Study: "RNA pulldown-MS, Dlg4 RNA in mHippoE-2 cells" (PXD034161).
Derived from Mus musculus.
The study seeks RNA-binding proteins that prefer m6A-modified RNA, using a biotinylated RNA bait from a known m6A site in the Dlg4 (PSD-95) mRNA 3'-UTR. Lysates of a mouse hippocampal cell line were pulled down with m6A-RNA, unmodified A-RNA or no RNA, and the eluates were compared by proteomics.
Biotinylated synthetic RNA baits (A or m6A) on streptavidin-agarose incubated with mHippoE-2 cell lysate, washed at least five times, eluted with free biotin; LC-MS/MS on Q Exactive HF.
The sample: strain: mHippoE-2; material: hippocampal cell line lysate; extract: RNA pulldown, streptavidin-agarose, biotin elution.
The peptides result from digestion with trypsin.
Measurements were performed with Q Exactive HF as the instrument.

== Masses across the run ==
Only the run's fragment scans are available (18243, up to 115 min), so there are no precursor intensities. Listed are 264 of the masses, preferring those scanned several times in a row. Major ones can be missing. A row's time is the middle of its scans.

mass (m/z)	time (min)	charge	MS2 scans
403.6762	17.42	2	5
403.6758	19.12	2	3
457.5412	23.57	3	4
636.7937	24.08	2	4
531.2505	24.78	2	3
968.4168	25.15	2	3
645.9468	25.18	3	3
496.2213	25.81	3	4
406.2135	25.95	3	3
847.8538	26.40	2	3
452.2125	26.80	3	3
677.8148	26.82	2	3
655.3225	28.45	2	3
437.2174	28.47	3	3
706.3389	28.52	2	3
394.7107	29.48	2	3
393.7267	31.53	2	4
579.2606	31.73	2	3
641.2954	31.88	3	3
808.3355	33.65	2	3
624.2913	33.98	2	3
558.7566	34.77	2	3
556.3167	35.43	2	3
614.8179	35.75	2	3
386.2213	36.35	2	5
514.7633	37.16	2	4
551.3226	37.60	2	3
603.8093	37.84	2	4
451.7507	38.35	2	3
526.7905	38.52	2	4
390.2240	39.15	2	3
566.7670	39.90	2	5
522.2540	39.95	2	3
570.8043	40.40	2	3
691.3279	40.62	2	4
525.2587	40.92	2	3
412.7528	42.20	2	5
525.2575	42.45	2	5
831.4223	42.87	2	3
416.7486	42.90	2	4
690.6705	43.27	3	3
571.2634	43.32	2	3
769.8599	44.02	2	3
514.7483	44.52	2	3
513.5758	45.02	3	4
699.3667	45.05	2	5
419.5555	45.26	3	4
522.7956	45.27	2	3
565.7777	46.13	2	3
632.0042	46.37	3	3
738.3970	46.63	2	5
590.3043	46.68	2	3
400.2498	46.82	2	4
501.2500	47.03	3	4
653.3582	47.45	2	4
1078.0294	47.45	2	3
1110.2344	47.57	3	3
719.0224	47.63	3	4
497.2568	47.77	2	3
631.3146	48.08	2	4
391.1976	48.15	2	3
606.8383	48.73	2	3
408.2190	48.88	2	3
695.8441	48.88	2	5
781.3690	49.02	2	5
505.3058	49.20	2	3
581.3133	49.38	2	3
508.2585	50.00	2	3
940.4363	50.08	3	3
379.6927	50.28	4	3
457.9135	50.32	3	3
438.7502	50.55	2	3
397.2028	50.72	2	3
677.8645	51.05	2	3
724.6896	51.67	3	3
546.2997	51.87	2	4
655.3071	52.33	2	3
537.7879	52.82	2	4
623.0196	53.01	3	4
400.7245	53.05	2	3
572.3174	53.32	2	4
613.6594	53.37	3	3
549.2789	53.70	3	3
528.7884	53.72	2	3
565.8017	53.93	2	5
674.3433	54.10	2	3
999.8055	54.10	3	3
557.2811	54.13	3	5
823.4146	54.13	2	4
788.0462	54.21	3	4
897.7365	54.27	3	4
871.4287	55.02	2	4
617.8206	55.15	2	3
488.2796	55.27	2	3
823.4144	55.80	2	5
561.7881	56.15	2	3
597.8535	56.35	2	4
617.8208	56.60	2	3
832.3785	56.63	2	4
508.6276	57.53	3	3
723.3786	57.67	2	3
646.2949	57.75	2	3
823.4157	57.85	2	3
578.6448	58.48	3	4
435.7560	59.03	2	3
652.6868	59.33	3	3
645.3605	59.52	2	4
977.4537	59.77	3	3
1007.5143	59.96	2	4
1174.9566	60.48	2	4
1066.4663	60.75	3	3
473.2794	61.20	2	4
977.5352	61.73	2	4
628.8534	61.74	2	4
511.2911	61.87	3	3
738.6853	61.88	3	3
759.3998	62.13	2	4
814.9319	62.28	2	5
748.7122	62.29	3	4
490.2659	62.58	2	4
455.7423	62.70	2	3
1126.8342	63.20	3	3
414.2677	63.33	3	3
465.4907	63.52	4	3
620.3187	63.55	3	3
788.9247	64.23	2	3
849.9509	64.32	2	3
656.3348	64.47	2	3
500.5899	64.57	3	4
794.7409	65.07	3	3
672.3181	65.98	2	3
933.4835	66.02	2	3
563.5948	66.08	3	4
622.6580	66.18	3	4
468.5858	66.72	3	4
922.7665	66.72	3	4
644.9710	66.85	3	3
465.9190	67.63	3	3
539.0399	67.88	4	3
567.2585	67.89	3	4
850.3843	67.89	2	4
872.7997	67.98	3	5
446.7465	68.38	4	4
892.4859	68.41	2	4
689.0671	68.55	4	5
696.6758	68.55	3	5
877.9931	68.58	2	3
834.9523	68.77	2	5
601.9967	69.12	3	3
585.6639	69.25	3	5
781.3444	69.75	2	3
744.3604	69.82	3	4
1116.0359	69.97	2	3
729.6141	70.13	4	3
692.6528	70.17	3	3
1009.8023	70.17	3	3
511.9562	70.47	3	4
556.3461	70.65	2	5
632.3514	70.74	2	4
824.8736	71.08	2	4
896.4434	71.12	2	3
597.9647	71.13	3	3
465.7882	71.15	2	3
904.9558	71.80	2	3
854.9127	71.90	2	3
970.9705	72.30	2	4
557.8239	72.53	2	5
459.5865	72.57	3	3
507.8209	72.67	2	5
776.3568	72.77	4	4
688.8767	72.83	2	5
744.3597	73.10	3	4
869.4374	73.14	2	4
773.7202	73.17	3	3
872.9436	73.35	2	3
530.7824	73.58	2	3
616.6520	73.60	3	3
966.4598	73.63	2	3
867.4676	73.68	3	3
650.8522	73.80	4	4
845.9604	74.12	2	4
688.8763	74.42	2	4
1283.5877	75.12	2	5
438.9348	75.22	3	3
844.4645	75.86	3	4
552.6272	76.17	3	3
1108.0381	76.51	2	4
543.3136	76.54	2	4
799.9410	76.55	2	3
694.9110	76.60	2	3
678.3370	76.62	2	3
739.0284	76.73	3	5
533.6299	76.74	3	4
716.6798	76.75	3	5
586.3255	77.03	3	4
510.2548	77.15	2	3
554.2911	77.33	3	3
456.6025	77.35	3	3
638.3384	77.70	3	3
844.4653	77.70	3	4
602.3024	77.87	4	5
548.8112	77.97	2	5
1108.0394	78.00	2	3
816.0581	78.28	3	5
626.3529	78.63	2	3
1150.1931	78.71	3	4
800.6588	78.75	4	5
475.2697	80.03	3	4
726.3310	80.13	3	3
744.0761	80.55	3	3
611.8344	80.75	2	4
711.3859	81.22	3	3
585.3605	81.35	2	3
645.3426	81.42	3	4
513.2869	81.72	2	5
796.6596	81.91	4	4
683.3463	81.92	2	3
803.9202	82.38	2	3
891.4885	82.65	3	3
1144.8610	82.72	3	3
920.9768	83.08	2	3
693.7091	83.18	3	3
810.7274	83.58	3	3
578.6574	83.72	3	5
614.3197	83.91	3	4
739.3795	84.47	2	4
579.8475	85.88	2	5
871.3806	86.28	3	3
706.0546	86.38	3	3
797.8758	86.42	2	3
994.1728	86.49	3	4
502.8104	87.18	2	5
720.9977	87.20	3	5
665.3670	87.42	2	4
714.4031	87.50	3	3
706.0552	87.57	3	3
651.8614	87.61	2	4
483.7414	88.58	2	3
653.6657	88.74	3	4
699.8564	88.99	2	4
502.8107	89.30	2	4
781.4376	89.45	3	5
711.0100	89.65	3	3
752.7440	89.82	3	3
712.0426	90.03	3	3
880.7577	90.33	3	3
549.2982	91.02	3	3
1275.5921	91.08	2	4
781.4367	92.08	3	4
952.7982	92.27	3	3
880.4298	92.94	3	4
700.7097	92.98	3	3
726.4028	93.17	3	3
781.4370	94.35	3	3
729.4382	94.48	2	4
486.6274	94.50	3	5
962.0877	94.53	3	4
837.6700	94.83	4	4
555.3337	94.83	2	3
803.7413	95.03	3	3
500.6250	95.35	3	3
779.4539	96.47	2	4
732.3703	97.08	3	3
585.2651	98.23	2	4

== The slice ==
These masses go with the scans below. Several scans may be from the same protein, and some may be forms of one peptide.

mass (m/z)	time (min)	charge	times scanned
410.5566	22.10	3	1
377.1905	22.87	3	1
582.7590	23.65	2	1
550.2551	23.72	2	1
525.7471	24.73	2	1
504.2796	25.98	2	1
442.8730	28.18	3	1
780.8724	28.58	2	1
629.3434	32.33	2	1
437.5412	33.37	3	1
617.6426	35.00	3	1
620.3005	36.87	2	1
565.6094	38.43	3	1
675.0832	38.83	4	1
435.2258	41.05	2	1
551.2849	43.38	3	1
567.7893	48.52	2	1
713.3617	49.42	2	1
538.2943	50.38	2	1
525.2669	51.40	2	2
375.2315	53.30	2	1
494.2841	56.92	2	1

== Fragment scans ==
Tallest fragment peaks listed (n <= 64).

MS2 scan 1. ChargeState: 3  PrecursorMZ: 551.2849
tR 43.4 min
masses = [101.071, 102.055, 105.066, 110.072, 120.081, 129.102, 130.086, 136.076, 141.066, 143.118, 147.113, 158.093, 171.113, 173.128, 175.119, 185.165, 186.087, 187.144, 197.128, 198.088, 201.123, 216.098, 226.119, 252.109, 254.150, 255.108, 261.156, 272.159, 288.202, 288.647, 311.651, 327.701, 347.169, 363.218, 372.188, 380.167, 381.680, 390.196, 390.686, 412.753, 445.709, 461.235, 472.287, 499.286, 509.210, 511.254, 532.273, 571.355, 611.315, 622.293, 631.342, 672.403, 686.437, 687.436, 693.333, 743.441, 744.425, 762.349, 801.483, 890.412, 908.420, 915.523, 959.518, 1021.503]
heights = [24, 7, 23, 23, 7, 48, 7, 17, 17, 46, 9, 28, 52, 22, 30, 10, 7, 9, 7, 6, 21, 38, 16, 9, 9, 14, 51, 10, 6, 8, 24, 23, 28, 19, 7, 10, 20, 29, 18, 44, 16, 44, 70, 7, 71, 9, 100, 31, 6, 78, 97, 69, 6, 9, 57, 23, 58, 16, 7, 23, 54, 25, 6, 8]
Likeliest peptide: HNQELASQLVAAENK
Assignment confidence: firm, 99%
Protein: Centrosomal protein of 57 kDa (Cep57, Q8CEE0)
Explained peaks: 101.071 (imm(Q)) | 102.055 (imm(E)) | 110.072 (imm(H)) | 129.102 (y1-H2O) | 130.086 (y1-NH3) | 143.118 (internal-VA-CO) | 147.113 (y1) | 171.113 (internal-VA) | 198.088 (internal-SQ-H2O) | 216.098 (internal-SQ) | 252.109 (b2) | 254.150 (internal-LAS-H2O) | 255.108 (b4 2+) | 261.156 (y2) | 272.159 (internal-LAS) | 311.651 (b5 2+) | 347.169 (b6 2+) | 372.188 (y3-H2O) | 380.167 (b3) | 381.680 (b7-H2O 2+) | 390.196 (y3) | 390.686 (b7 2+) | 445.709 (b8-H2O 2+) | 461.235 (y4) | 509.210 (b4) | 511.254 (b9 2+) | 532.273 (y5) | 622.293 (b5) | 631.342 (y6) | 693.333 (b6) | 744.425 (y7) | 762.349 (b7-H2O) | 890.412 (b8-H2O) | 908.420 (b8) | 959.518 (y9) | 1021.503 (b9)

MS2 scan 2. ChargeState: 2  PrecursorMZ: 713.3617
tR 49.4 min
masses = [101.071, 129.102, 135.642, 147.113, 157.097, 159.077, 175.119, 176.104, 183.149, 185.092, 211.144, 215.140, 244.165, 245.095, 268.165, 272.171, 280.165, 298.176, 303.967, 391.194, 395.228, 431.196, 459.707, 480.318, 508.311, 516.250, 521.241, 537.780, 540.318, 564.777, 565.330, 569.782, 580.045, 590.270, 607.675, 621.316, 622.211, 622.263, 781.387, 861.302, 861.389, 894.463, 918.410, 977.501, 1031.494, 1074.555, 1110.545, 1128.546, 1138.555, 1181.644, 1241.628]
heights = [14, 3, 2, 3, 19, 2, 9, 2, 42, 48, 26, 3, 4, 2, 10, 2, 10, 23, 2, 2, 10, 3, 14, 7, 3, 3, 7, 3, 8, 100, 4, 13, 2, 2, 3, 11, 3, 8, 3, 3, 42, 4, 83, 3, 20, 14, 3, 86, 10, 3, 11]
Likeliest peptide: SPLPIGPSSC(cam)ASPR
Assignment confidence: firm, 99%
Protein: Isoform 2 of Synaptopodin (Synpo, Q8CC35-2) (or a close relative)
Explained peaks: 157.097 (a2) | 175.119 (y1) | 183.149 (internal-PL-CO) | 185.092 (b2) | 211.144 (internal-PL) | 268.165 (internal-PIG) | 272.171 (y2) | 280.165 (b3-H2O) | 298.176 (b3) | 395.228 (b4) | 431.196 (y8 2+) | 459.707 (y9 2+) | 480.318 (a5) | 508.311 (b5) | 516.250 (y10 2+) | 564.777 (y11 2+) | 565.330 (b6) | 590.270 (y5) | 621.316 (y12 2+) | 861.389 (y8) | 918.410 (y9) | 1031.494 (y10) | 1110.545 (y11-H2O) | 1128.546 (y11) | 1241.628 (y12)
Likely interfering peptide: TGQPM(ox)INLYTDR [z=2] - 159.077 (b2) | 391.194 (y3) | 781.387 (y6) | 894.463 (y7) | 1138.555 (y9)

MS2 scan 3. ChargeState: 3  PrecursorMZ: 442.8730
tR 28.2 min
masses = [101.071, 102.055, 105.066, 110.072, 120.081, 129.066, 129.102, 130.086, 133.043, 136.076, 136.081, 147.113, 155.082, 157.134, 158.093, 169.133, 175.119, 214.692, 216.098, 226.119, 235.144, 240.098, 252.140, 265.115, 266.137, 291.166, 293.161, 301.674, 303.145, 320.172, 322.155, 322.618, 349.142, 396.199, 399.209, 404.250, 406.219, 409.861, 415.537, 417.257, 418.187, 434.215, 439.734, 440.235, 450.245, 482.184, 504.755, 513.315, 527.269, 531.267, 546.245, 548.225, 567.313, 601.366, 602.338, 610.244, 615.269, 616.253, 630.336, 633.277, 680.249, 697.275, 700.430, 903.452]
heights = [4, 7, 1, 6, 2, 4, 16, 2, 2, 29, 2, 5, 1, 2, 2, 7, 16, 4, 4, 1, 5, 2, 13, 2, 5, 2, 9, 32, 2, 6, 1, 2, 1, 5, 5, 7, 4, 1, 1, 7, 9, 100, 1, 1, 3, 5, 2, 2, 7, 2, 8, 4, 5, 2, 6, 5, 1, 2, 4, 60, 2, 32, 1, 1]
Likeliest peptide: YRNPVSQC(cam)M(ox)R
Assignment confidence: firm, 99%
Protein: TAR DNA-binding protein 43 (Tardbp, Q921F2)
Explained peaks: 101.071 (imm(Q)) | 133.043 (imm(C(cam))) | 136.076 (imm(Y)) | 158.093 (y1-NH3) | 175.119 (y1) | 216.098 (internal-SQ) | 266.137 (b4 2+) | 303.145 (b2-NH3) | 320.172 (b2) | 322.155 (y2) | 349.142 (y5 2+) | 406.219 (a3) | 418.187 (y3-CH4SO) | 434.215 (b3) | 482.184 (y3) | 531.267 (b4) | 546.245 (y4-CH4SO) | 602.338 (a5) | 610.244 (y4) | 630.336 (b5) | 633.277 (y5-CH4SO) | 680.249 (y5-NH3) | 697.275 (y5)

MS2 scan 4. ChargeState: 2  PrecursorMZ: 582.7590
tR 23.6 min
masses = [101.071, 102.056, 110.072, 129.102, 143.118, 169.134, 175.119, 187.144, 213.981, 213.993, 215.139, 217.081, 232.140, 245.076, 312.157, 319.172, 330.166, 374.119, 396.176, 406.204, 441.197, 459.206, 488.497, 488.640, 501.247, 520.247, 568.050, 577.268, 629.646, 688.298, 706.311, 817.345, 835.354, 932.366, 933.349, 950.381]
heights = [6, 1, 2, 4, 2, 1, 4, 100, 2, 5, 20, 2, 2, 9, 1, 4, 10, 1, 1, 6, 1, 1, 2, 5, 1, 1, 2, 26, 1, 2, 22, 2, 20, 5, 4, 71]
Likeliest peptide: TLDEEGNSSGR
Assignment confidence: firm, 99%
Protein: Centrosomal protein of 57 kDa (Cep57, Q8CEE0)
Explained peaks: 102.056 (imm(E)) | 175.119 (y1) | 187.144 (a2) | 215.139 (b2) | 217.081 (internal-DE-CO) | 232.140 (y2) | 245.076 (internal-DE) | 312.157 (b3-H2O) | 319.172 (y3) | 330.166 (b3) | 374.119 (internal-DEE) | 406.204 (y4) | 441.197 (b4-H2O) | 459.206 (b4) | 520.247 (y5) | 577.268 (y6) | 688.298 (y7-H2O) | 706.311 (y7) | 817.345 (y8-H2O) | 835.354 (y8) | 932.366 (y9-H2O) | 933.349 (y9-NH3) | 950.381 (y9)

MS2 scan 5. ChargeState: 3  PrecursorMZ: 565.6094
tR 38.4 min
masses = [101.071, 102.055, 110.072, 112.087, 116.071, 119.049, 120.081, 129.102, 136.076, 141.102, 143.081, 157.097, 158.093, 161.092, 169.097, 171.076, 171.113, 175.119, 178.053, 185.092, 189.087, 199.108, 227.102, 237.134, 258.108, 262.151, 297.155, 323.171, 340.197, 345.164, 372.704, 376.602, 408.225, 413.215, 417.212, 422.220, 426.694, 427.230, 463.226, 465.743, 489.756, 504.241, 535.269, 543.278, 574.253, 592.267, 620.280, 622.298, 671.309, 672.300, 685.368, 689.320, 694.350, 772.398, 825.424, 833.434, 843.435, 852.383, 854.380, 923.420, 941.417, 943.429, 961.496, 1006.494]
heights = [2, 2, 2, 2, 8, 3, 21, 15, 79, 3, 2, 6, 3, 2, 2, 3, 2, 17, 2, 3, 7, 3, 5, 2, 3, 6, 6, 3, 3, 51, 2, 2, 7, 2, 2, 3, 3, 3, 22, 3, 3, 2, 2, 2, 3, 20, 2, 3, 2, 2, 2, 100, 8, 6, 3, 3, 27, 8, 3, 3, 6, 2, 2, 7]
Likeliest peptide: SPNKPTFAYPESNSR
Assignment confidence: firm, 99%
Protein: Centrosomal protein of 57 kDa (Cep57, Q8CEE0)
Explained peaks: 102.055 (imm(E)) | 112.087 (imm(R-NH3)) | 120.081 (imm(F)) | 136.076 (imm(Y)) | 157.097 (a2) | 158.093 (y1-NH3) | 171.113 (internal-PT-CO) | 175.119 (y1) | 185.092 (b2) | 199.108 (internal-PT) | 227.102 (internal-PE) | 262.151 (y2) | 340.197 (internal-PNK) | 345.164 (y6 2+) | 413.215 (b8-H2O 2+) | 417.212 (internal-PTFA) | 422.220 (b8 2+) | 426.694 (y7 2+) | 427.230 (b4) | 463.226 (y4) | 543.278 (b10-H2O 2+) | 574.253 (y5-H2O) | 592.267 (y5) | 671.309 (y6-H2O) | 672.300 (y6-NH3) | 685.368 (internal-PNKPTF) | 689.320 (y6) | 772.398 (b7) | 825.424 (b8-H2O) | 843.435 (b8) | 852.383 (y7) | 923.420 (y8) | 1006.494 (b9)

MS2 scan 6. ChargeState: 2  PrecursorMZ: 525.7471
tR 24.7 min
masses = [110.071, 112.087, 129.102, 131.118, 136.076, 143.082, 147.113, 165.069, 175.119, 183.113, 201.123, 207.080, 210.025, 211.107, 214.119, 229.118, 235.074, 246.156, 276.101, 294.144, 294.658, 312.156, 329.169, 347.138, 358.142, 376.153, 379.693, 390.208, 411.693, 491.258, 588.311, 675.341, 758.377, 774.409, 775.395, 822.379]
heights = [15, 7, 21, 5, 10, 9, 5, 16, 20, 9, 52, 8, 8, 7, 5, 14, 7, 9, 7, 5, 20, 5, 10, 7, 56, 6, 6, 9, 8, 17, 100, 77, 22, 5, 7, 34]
Likeliest peptide: EVM(ox)SPTGSAR
Assignment confidence: firm, 99%
Protein: RNA-binding protein Musashi homolog 1 (Msi1, Q61474)
Explained peaks: 112.087 (imm(R-NH3)) | 175.119 (y1) | 201.123 (a2) | 207.080 (internal-M(ox)S-CO) | 211.107 (b2-H2O) | 229.118 (b2) | 235.074 (internal-M(ox)S) | 246.156 (y2) | 294.658 (y6 2+) | 312.156 (b3-CH4SO) | 329.169 (y7-H2O 2+) | 358.142 (b3-H2O) | 376.153 (b3) | 379.693 (y8-CH4SO 2+) | 390.208 (y4) | 411.693 (y8 2+) | 491.258 (y5) | 588.311 (y6) | 675.341 (y7) | 758.377 (y8-CH4SO) | 822.379 (y8)

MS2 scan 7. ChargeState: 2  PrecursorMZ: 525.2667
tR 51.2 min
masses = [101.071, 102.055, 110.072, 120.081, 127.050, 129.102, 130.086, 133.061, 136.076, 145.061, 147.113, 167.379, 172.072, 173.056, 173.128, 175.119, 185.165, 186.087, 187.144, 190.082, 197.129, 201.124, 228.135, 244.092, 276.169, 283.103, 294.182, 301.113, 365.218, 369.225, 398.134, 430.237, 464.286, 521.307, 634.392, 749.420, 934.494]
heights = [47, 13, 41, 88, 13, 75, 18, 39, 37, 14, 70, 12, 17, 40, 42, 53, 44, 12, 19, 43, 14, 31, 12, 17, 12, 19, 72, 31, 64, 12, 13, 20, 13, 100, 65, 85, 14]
Likeliest peptide: unidentified

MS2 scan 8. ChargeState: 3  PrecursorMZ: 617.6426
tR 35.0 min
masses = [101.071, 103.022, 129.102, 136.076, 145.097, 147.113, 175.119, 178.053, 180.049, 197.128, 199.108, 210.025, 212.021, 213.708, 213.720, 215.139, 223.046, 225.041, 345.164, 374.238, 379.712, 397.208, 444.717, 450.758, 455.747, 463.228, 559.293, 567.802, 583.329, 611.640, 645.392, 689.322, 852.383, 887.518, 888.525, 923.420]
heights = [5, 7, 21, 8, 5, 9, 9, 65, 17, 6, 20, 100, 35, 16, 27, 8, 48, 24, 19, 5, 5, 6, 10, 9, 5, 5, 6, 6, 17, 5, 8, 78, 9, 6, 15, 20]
Against scan 5, the neutral mass is about 156.10 Da heavier. Recurring here: that scan's y1, y4, y6, y6 2+, y7 and y8. Moved by the same mass: that scan's b4 to 583.329 (b5 here).
Likeliest peptide: RSPNKPTFAYPESNSR
Assignment confidence: good, 90%
Protein: Centrosomal protein of 57 kDa (Cep57, Q8CEE0)
Explained peaks: 136.076 (imm(Y)) | 175.119 (y1) | 345.164 (y6 2+) | 455.747 (b8-H2O 2+) | 463.228 (y4) | 583.329 (b5) | 611.640 (precursor-H2O 3+) | 689.322 (y6) | 852.383 (y7) | 923.420 (y8)

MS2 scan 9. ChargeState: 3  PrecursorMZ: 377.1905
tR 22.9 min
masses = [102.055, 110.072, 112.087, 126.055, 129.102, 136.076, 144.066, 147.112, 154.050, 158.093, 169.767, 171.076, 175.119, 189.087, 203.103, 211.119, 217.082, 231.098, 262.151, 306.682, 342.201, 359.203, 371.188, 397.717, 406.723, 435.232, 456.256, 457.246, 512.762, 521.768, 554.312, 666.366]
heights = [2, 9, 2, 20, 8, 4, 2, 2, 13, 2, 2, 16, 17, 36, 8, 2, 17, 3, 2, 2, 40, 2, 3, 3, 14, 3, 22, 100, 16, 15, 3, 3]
Likeliest peptide: SETEARPPSR
Assignment confidence: firm, 99%
Protein: Isoform 2 of Synaptopodin (Synpo, Q8CC35-2) (or a close relative)
Explained peaks: 102.055 (imm(E)) | 112.087 (imm(R-NH3)) | 158.093 (y1-NH3) | 175.119 (y1) | 189.087 (a2) | 203.103 (internal-ET-CO) | 217.082 (b2) | 231.098 (internal-ET) | 262.151 (y2) | 306.682 (y5 2+) | 342.201 (y6 2+) | 359.203 (y3) | 371.188 (precursor-H2O 3+) | 397.717 (y7-H2O 2+) | 406.723 (y7 2+) | 456.256 (y4) | 457.246 (y8 2+) | 512.762 (y9-H2O 2+) | 521.768 (y9 2+) | 666.366 (y6-NH3)

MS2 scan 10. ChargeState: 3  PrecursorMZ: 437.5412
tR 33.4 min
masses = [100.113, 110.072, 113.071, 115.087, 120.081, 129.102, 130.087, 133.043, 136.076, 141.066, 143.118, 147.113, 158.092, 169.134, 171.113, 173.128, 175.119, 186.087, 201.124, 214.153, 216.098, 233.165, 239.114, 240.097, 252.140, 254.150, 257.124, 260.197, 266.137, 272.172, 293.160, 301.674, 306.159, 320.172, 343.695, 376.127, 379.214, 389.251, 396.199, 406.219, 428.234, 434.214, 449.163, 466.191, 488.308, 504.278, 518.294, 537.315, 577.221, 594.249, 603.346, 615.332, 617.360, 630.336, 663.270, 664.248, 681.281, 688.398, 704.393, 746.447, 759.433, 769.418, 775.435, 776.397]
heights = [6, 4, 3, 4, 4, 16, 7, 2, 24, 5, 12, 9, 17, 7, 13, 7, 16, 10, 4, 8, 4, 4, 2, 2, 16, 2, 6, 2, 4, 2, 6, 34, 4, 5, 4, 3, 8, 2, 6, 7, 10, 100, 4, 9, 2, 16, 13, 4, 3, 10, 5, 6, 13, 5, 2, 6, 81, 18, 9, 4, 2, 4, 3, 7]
Against scan 3, this peptide measures about 16.00 Da lighter. The peaks in common include that scan's b2, b3, b4 2+, b5 and y1. Moved by the same mass: scan 3's y2 to 306.159, y3 to 466.191, y4 to 594.249, y5 to 681.281.
Likeliest peptide: YRNPVSQC(cam)MR
Assignment confidence: firm, 99%
Protein: TAR DNA-binding protein 43 (Tardbp, Q921F2)
Explained peaks: 133.043 (imm(C(cam))) | 136.076 (imm(Y)) | 158.092 (y1-NH3) | 175.119 (y1) | 216.098 (internal-SQ) | 266.137 (b4 2+) | 306.159 (y2) | 320.172 (b2) | 376.127 (internal-SQC(cam)) | 406.219 (a3) | 434.214 (b3) | 449.163 (y3-NH3) | 466.191 (y3) | 577.221 (y4-NH3) | 594.249 (y4) | 630.336 (b5) | 663.270 (y5-H2O) | 664.248 (y5-NH3) | 681.281 (y5)

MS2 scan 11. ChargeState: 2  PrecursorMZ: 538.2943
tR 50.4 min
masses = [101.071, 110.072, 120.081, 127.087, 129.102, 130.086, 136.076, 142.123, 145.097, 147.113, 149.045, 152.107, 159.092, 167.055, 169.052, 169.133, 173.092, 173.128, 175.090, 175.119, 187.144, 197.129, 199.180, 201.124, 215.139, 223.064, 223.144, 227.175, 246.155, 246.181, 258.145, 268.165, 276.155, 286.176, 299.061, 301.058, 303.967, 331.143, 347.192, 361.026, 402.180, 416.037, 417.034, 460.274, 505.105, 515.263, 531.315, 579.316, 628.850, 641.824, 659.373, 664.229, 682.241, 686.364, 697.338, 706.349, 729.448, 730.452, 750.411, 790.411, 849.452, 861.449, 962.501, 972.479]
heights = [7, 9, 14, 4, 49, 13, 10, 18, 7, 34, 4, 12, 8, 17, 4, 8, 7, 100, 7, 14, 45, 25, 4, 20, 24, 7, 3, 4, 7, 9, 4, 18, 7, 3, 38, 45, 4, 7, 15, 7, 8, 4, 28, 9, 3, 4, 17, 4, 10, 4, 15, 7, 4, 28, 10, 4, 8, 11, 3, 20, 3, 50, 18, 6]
Likeliest peptide: LTAMQALAEK
Assignment confidence: firm, 99%
Protein: Centrosomal protein of 57 kDa (Cep57, Q8CEE0)
Explained peaks: 101.071 (imm(Q)) | 129.102 (y1-H2O) | 130.086 (y1-NH3) | 147.113 (y1) | 187.144 (a2) | 197.129 (b2-H2O) | 215.139 (b2) | 258.145 (y2-H2O) | 268.165 (b3-H2O) | 276.155 (y2) | 286.176 (b3) | 331.143 (internal-AMQ) | 347.192 (y3) | 402.180 (internal-AMQA) | 460.274 (y4) | 531.315 (y5) | 659.373 (y6) | 790.411 (y7) | 861.449 (y8) | 962.501 (y9)

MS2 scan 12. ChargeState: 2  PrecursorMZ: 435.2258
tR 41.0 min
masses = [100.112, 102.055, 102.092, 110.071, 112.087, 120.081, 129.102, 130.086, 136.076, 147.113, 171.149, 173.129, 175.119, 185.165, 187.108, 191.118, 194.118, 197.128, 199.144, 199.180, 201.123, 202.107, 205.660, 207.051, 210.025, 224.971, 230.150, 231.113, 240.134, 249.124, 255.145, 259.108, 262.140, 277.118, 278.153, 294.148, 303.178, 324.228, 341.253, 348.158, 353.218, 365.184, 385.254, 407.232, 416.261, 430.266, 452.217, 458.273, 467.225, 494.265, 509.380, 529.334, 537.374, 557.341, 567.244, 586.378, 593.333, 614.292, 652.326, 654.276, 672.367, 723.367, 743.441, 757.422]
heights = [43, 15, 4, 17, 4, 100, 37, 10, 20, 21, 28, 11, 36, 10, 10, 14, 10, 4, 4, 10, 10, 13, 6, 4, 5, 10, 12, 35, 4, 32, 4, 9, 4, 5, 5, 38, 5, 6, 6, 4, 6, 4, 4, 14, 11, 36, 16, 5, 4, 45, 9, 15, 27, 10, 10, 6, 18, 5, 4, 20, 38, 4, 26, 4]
Likeliest peptide: EFVSIM(ox)K
Assignment confidence: firm, 99%
Protein: Calcium uptake protein 1, mitochondrial (Micu1, Q8VCX5)
Explained peaks: 102.055 (a1) | 120.081 (imm(F)) | 129.102 (y1-H2O) | 130.086 (y1-NH3) | 147.113 (y1) | 230.150 (y2-CH4SO) | 249.124 (a2) | 259.108 (b2-H2O) | 277.118 (b2) | 294.148 (y2) | 348.158 (internal-SIM(ox)) | 407.232 (y3) | 430.266 (y4-CH4SO) | 494.265 (y4) | 529.334 (y5-CH4SO) | 593.333 (y5)

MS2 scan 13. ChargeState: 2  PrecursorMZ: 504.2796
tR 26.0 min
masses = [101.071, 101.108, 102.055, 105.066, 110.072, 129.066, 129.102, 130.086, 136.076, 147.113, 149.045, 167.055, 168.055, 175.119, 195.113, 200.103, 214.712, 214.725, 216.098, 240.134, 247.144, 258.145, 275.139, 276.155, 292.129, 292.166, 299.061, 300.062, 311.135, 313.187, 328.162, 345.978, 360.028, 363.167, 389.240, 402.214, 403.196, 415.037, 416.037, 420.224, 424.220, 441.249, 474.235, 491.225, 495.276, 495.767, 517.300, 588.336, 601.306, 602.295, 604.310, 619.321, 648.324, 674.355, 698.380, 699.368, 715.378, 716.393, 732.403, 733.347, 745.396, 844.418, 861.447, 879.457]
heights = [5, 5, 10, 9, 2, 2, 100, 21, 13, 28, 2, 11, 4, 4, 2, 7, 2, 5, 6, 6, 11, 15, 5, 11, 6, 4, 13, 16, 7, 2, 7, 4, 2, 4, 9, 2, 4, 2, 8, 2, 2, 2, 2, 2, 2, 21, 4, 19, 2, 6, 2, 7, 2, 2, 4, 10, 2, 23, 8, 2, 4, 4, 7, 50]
Likeliest peptide: KYQAQLEK
Assignment confidence: firm, 99%
Protein: Centrosomal protein of 57 kDa (Cep57, Q8CEE0)
Explained peaks: 101.071 (imm(Q)) | 101.108 (a1) | 102.055 (imm(E)) | 129.102 (y1-H2O) | 130.086 (y1-NH3) | 136.076 (imm(Y)) | 147.113 (y1) | 200.103 (internal-QA) | 258.145 (y2-H2O) | 275.139 (b2-NH3) | 276.155 (y2) | 292.129 (internal-YQ) | 292.166 (b2) | 313.187 (internal-AQL) | 328.162 (internal-QAQ) | 363.167 (internal-YQA) | 389.240 (y3) | 402.214 (b3-H2O) | 403.196 (b3-NH3) | 420.224 (b3) | 441.249 (internal-QAQL) | 474.235 (b4-NH3) | 491.225 (internal-YQAQ) | 495.276 (precursor-H2O 2+) | 495.767 (precursor-NH3 2+) | 517.300 (y4) | 588.336 (y5) | 601.306 (b5-H2O) | 602.295 (b5-NH3) | 619.321 (b5) | 698.380 (y6-H2O) | 699.368 (y6-NH3) | 715.378 (b6-NH3) | 716.393 (y6) | 732.403 (b6) | 844.418 (b7-NH3) | 861.447 (b7) | 879.457 (y7)

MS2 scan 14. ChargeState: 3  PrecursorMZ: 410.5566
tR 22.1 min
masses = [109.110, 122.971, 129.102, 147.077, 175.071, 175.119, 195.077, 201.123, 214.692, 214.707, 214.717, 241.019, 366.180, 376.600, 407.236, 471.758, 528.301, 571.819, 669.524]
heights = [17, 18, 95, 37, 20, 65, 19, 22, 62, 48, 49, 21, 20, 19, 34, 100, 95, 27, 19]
Likeliest peptide: SSLEKEPQRR
Assignment confidence: firm, 99%
Protein: Cullin-7 (Cul7, Q8VE73)
Explained peaks: 147.077 (a2) | 175.071 (b2) | 175.119 (y1) | 201.123 (internal-SL) | 407.236 (y6 2+) | 471.758 (y7 2+) | 528.301 (y8 2+) | 571.819 (y9 2+)

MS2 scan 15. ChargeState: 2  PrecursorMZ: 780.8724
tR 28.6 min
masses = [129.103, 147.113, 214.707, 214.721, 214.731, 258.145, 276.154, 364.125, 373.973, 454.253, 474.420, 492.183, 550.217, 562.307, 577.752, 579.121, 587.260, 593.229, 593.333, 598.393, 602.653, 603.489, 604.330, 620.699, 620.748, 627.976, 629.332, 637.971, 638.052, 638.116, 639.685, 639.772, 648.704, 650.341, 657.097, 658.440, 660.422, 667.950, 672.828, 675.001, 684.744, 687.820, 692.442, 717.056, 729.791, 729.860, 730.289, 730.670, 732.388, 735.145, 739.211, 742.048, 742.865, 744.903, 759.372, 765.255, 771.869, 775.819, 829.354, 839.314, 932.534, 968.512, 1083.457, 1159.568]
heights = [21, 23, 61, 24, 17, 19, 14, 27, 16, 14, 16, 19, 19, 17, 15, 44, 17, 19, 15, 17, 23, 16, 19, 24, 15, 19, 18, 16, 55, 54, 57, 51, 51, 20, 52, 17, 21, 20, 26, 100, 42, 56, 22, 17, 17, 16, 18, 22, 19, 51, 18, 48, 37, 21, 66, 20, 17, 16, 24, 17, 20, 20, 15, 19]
Likeliest peptide: (pyro)-QHDQTHVQSQLEK
Assignment confidence: good, 90%
Protein: Centrosomal protein of 57 kDa (Cep57, Q8CEE0)
Explained peaks: 129.103 (y1-H2O) | 147.113 (y1) | 258.145 (y2-H2O) | 276.154 (y2) | 364.125 (b3) | 492.183 (b4) | 577.752 (b10-H2O 2+) | 593.229 (b5) | 604.330 (y5) | 730.289 (b6) | 732.388 (y6) | 771.869 (precursor-H2O 2+) | 829.354 (b7) | 968.512 (y8)

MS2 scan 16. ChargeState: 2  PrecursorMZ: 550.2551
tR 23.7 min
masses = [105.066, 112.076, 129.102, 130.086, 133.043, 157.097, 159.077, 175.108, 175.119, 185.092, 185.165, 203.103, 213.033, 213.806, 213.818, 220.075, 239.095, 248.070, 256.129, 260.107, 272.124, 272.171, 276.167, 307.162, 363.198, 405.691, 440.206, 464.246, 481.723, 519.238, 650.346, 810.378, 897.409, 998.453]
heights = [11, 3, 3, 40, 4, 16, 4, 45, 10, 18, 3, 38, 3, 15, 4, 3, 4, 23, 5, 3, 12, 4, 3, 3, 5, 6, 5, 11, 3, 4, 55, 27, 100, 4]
Likeliest peptide: TTSC(cam)VSTSTR
Assignment confidence: firm, 99%
Protein: Centrosomal protein of 57 kDa (Cep57, Q8CEE0)
Explained peaks: 133.043 (imm(C(cam))) | 175.108 (a2) | 175.119 (y1) | 185.092 (b2-H2O) | 203.103 (b2) | 220.075 (internal-SC(cam)-CO) | 248.070 (internal-SC(cam)) | 260.107 (internal-C(cam)V) | 272.124 (b3-H2O) | 276.167 (y2) | 363.198 (y3) | 405.691 (y7 2+) | 440.206 (y8-H2O 2+) | 464.246 (y4) | 650.346 (y6) | 810.378 (y7) | 897.409 (y8) | 998.453 (y9)

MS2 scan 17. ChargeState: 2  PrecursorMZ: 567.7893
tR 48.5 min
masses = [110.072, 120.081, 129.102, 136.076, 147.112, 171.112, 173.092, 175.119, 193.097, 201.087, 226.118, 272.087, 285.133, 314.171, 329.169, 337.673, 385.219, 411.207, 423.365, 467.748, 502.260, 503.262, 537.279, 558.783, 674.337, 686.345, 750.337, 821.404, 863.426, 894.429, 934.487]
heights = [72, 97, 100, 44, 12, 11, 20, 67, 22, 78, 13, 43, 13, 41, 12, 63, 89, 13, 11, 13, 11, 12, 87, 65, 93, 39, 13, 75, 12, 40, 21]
Likeliest peptide: EALFHTFNR
Assignment confidence: firm, 99%
Protein: Rho GTPase-activating protein 10 (Arhgap10, Q6Y5D8)
Explained peaks: 110.072 (imm(H)) | 120.081 (imm(F)) | 173.092 (a2) | 175.119 (y1) | 201.087 (b2) | 285.133 (internal-FH) | 314.171 (b3) | 337.673 (y5 2+) | 411.207 (y6 2+) | 467.748 (y7 2+) | 503.262 (y8 2+) | 537.279 (y4) | 558.783 (precursor-H2O 2+) | 674.337 (y5) | 821.404 (y6) | 934.487 (y7)

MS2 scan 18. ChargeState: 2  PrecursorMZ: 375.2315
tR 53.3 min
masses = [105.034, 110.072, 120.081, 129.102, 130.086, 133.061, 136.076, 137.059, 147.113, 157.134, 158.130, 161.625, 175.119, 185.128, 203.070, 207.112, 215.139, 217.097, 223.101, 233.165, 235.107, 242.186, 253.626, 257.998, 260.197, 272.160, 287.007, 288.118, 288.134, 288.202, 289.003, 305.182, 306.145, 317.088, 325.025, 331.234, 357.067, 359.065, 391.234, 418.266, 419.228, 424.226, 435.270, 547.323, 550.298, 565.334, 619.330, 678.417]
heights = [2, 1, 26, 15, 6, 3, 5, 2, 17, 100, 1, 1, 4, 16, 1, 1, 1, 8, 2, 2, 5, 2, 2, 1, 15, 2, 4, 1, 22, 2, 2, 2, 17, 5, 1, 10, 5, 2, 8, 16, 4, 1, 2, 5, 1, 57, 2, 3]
Likeliest peptide: AIFSALK
Assignment confidence: firm, 99%
Protein: Centrosomal protein of 57 kDa (Cep57, Q8CEE0)
Explained peaks: 120.081 (imm(F)) | 129.102 (y1-H2O) | 130.086 (y1-NH3) | 147.113 (y1) | 157.134 (a2) | 185.128 (b2) | 207.112 (internal-FS-CO) | 217.097 (internal-FS-H2O) | 235.107 (internal-FS) | 242.186 (y2-H2O) | 260.197 (y2) | 272.160 (internal-SAL) | 288.134 (internal-FSA-H2O) | 306.145 (internal-FSA) | 331.234 (y3) | 391.234 (a4) | 418.266 (y4) | 419.228 (b4) | 547.323 (y5-H2O) | 565.334 (y5) | 678.417 (y6)

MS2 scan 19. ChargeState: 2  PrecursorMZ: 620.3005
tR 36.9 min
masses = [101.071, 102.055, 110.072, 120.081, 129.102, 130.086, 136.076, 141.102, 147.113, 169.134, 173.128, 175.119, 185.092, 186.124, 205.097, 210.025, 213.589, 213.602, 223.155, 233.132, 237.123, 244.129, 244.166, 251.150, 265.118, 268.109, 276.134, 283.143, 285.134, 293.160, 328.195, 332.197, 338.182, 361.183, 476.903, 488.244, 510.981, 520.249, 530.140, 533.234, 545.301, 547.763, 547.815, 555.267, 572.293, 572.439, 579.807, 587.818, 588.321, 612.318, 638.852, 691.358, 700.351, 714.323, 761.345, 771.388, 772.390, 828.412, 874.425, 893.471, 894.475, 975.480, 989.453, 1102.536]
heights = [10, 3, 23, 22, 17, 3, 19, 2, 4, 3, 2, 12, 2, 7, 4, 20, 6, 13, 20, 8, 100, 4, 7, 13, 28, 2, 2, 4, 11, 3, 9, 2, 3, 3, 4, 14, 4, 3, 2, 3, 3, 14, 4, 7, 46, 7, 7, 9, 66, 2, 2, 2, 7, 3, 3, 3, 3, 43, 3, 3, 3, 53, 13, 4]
Likeliest peptide: TYFGAQPHYR
Assignment confidence: firm, 99%
Protein: Centrosomal protein of 57 kDa (Cep57, Q8CEE0)
Explained peaks: 101.071 (imm(Q)) | 110.072 (imm(H)) | 120.081 (imm(F)) | 136.076 (imm(Y)) | 175.119 (y1) | 205.097 (internal-FG) | 237.123 (a2) | 265.118 (b2) | 276.134 (internal-FGA) | 338.182 (y2) | 488.244 (y8 2+) | 555.267 (y4-NH3) | 572.293 (y4) | 700.351 (y5) | 771.388 (y6) | 828.412 (y7) | 975.480 (y8)

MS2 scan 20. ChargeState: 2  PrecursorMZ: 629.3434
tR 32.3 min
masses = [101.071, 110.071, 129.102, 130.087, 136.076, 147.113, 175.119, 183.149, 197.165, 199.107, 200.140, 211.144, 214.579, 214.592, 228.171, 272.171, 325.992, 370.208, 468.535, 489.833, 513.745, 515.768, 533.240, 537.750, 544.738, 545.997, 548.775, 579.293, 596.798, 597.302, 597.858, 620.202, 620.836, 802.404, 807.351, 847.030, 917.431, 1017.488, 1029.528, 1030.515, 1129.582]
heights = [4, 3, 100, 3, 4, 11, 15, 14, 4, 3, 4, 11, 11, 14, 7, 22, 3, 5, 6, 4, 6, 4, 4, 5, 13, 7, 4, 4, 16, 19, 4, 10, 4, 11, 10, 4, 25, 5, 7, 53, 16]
Likeliest peptide: KVLDEQIQER
Assignment confidence: firm, 99%
Protein: Centrosomal protein of 57 kDa (Cep57, Q8CEE0)
Explained peaks: 101.071 (imm(Q)) | 175.119 (y1) | 211.144 (b2-NH3) | 228.171 (b2) | 370.208 (internal-QIQ) | 620.836 (precursor-NH3 2+) | 802.404 (y6) | 917.431 (y7) | 1030.515 (y8) | 1129.582 (y9)

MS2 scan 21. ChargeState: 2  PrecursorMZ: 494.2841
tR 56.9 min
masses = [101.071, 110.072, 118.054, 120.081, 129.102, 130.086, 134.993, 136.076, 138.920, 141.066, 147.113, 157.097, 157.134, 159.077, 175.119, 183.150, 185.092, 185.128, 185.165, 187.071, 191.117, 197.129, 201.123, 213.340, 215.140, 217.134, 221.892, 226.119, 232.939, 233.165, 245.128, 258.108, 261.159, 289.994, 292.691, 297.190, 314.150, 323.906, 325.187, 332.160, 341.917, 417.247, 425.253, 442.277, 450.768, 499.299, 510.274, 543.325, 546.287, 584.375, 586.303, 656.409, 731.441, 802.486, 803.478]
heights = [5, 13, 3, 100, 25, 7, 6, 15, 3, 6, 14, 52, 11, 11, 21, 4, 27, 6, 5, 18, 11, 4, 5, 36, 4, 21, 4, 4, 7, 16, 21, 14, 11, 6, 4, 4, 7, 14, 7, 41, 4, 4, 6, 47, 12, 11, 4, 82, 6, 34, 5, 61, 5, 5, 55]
Likeliest peptide: SPFITPIGR
Assignment confidence: firm, 99%
Protein: ATP-dependent RNA helicase DHX29 (Dhx29, Q6PGC1)
Explained peaks: 120.081 (imm(F)) | 157.097 (a2) | 175.119 (y1) | 185.092 (b2) | 197.129 (internal-IT-H2O) | 215.140 (internal-IT) | 217.134 (internal-PF-CO) | 233.165 (internal-FI-CO) | 245.128 (internal-PF) | 261.159 (internal-FI) | 314.150 (b3-H2O) | 332.160 (b3) | 425.253 (y4-NH3) | 442.277 (y4) | 450.768 (y8 2+) | 543.325 (y5) | 546.287 (b5) | 656.409 (y6) | 803.478 (y7)
Likely interfering peptide: ADAFPQVLK [z=2] - 147.113 (y1) | 187.071 (b2) | 258.108 (b3) | 584.375 (y5) | 731.441 (y6) | 802.486 (y7)

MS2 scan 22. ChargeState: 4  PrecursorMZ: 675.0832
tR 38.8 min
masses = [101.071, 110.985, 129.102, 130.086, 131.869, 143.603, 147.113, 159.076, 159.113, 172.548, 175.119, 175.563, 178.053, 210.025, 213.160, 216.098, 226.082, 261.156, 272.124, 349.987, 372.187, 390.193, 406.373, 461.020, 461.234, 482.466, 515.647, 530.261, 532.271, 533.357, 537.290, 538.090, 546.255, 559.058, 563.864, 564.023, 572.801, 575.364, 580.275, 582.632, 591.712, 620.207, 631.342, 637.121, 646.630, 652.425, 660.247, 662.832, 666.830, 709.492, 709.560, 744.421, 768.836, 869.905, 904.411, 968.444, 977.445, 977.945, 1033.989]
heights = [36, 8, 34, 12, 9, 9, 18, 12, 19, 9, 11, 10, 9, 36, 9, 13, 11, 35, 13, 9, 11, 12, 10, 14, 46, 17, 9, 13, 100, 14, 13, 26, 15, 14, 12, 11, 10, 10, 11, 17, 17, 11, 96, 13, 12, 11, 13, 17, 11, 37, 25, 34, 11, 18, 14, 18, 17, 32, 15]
Compared with scan 1, this peptide measures about 1045.47 Da heavier. Recurring here: scan 1's y1, y2, y3, y4, y5, y6 and y7. Moved by the same mass, divided by the ion's charge: that scan's b6 2+ to 869.905 (b15 2+ here), b9 2+ to 1033.989 (b18 2+ here).
Likeliest peptide: ENSKNEESKHNQELASQLVAAENK
Assignment confidence: good, 90%
Protein: Centrosomal protein of 57 kDa (Cep57, Q8CEE0)
Explained peaks: 101.071 (imm(Q)) | 129.102 (y1-H2O) | 130.086 (y1-NH3) | 147.113 (y1) | 159.076 (internal-AS) | 213.160 (internal-LV) | 216.098 (a2) | 226.082 (b2-H2O) | 261.156 (y2) | 272.124 (internal-AAE) | 372.187 (y3-H2O) | 390.193 (y3) | 461.234 (y4) | 532.271 (y5) | 580.275 (b15 3+) | 631.342 (y6) | 744.421 (y7) | 768.836 (b13-H2O 2+) | 869.905 (b15 2+) | 904.411 (b16-H2O 2+) | 968.444 (b17-H2O 2+) | 977.445 (b17 2+) | 977.945 (b17 2+ isotope) | 1033.989 (b18 2+)

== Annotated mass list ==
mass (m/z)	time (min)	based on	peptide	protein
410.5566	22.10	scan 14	SSLEKEPQRR	Cul7
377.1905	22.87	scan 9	SETEARPPSR	Synpo (or a close relative)
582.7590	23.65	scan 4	TLDEEGNSSGR	Cep57
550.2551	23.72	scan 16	TTSC(cam)VSTSTR	Cep57
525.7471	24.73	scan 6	EVM(ox)SPTGSAR	Msi1
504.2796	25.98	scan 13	KYQAQLEK	Cep57
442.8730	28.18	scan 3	YRNPVSQC(cam)M(ox)R	Tardbp
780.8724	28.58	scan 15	(pyro)-QHDQTHVQSQLEK	Cep57
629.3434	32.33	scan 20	KVLDEQIQER	Cep57
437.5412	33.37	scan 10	YRNPVSQC(cam)MR	Tardbp
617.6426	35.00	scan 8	RSPNKPTFAYPESNSR	Cep57
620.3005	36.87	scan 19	TYFGAQPHYR	Cep57
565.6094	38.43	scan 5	SPNKPTFAYPESNSR	Cep57
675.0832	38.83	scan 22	ENSKNEESKHNQELASQLVAAENK	Cep57
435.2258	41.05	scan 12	EFVSIM(ox)K	Micu1
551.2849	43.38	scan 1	HNQELASQLVAAENK	Cep57
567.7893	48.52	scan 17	EALFHTFNR	Arhgap10
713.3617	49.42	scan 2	SPLPIGPSSC(cam)ASPR	Synpo (or a close relative)
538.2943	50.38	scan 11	LTAMQALAEK	Cep57
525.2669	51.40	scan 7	unlabelled	-
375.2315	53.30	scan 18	AIFSALK	Cep57
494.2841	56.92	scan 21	SPFITPIGR	Dhx29

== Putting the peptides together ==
- Scans 1, 4, 5, 8, 11, 13, 15, 16, 18, 19, 20 and 22: 12 peptides of Centrosomal protein of 57 kDa (Cep57, Q8CEE0). These scans cover residues 52-74, 106-139, 176-188, 199-208, 249-258, 275-284, 419-426 and 442-452 of its 500 residues.
- Scans 2 and 9: 2 peptides of Isoform 2 of Synaptopodin (Synpo, Q8CC35-2). These scans cover residues 747-756 and 824-837 of its 901 residues. Each could also come from a close relative.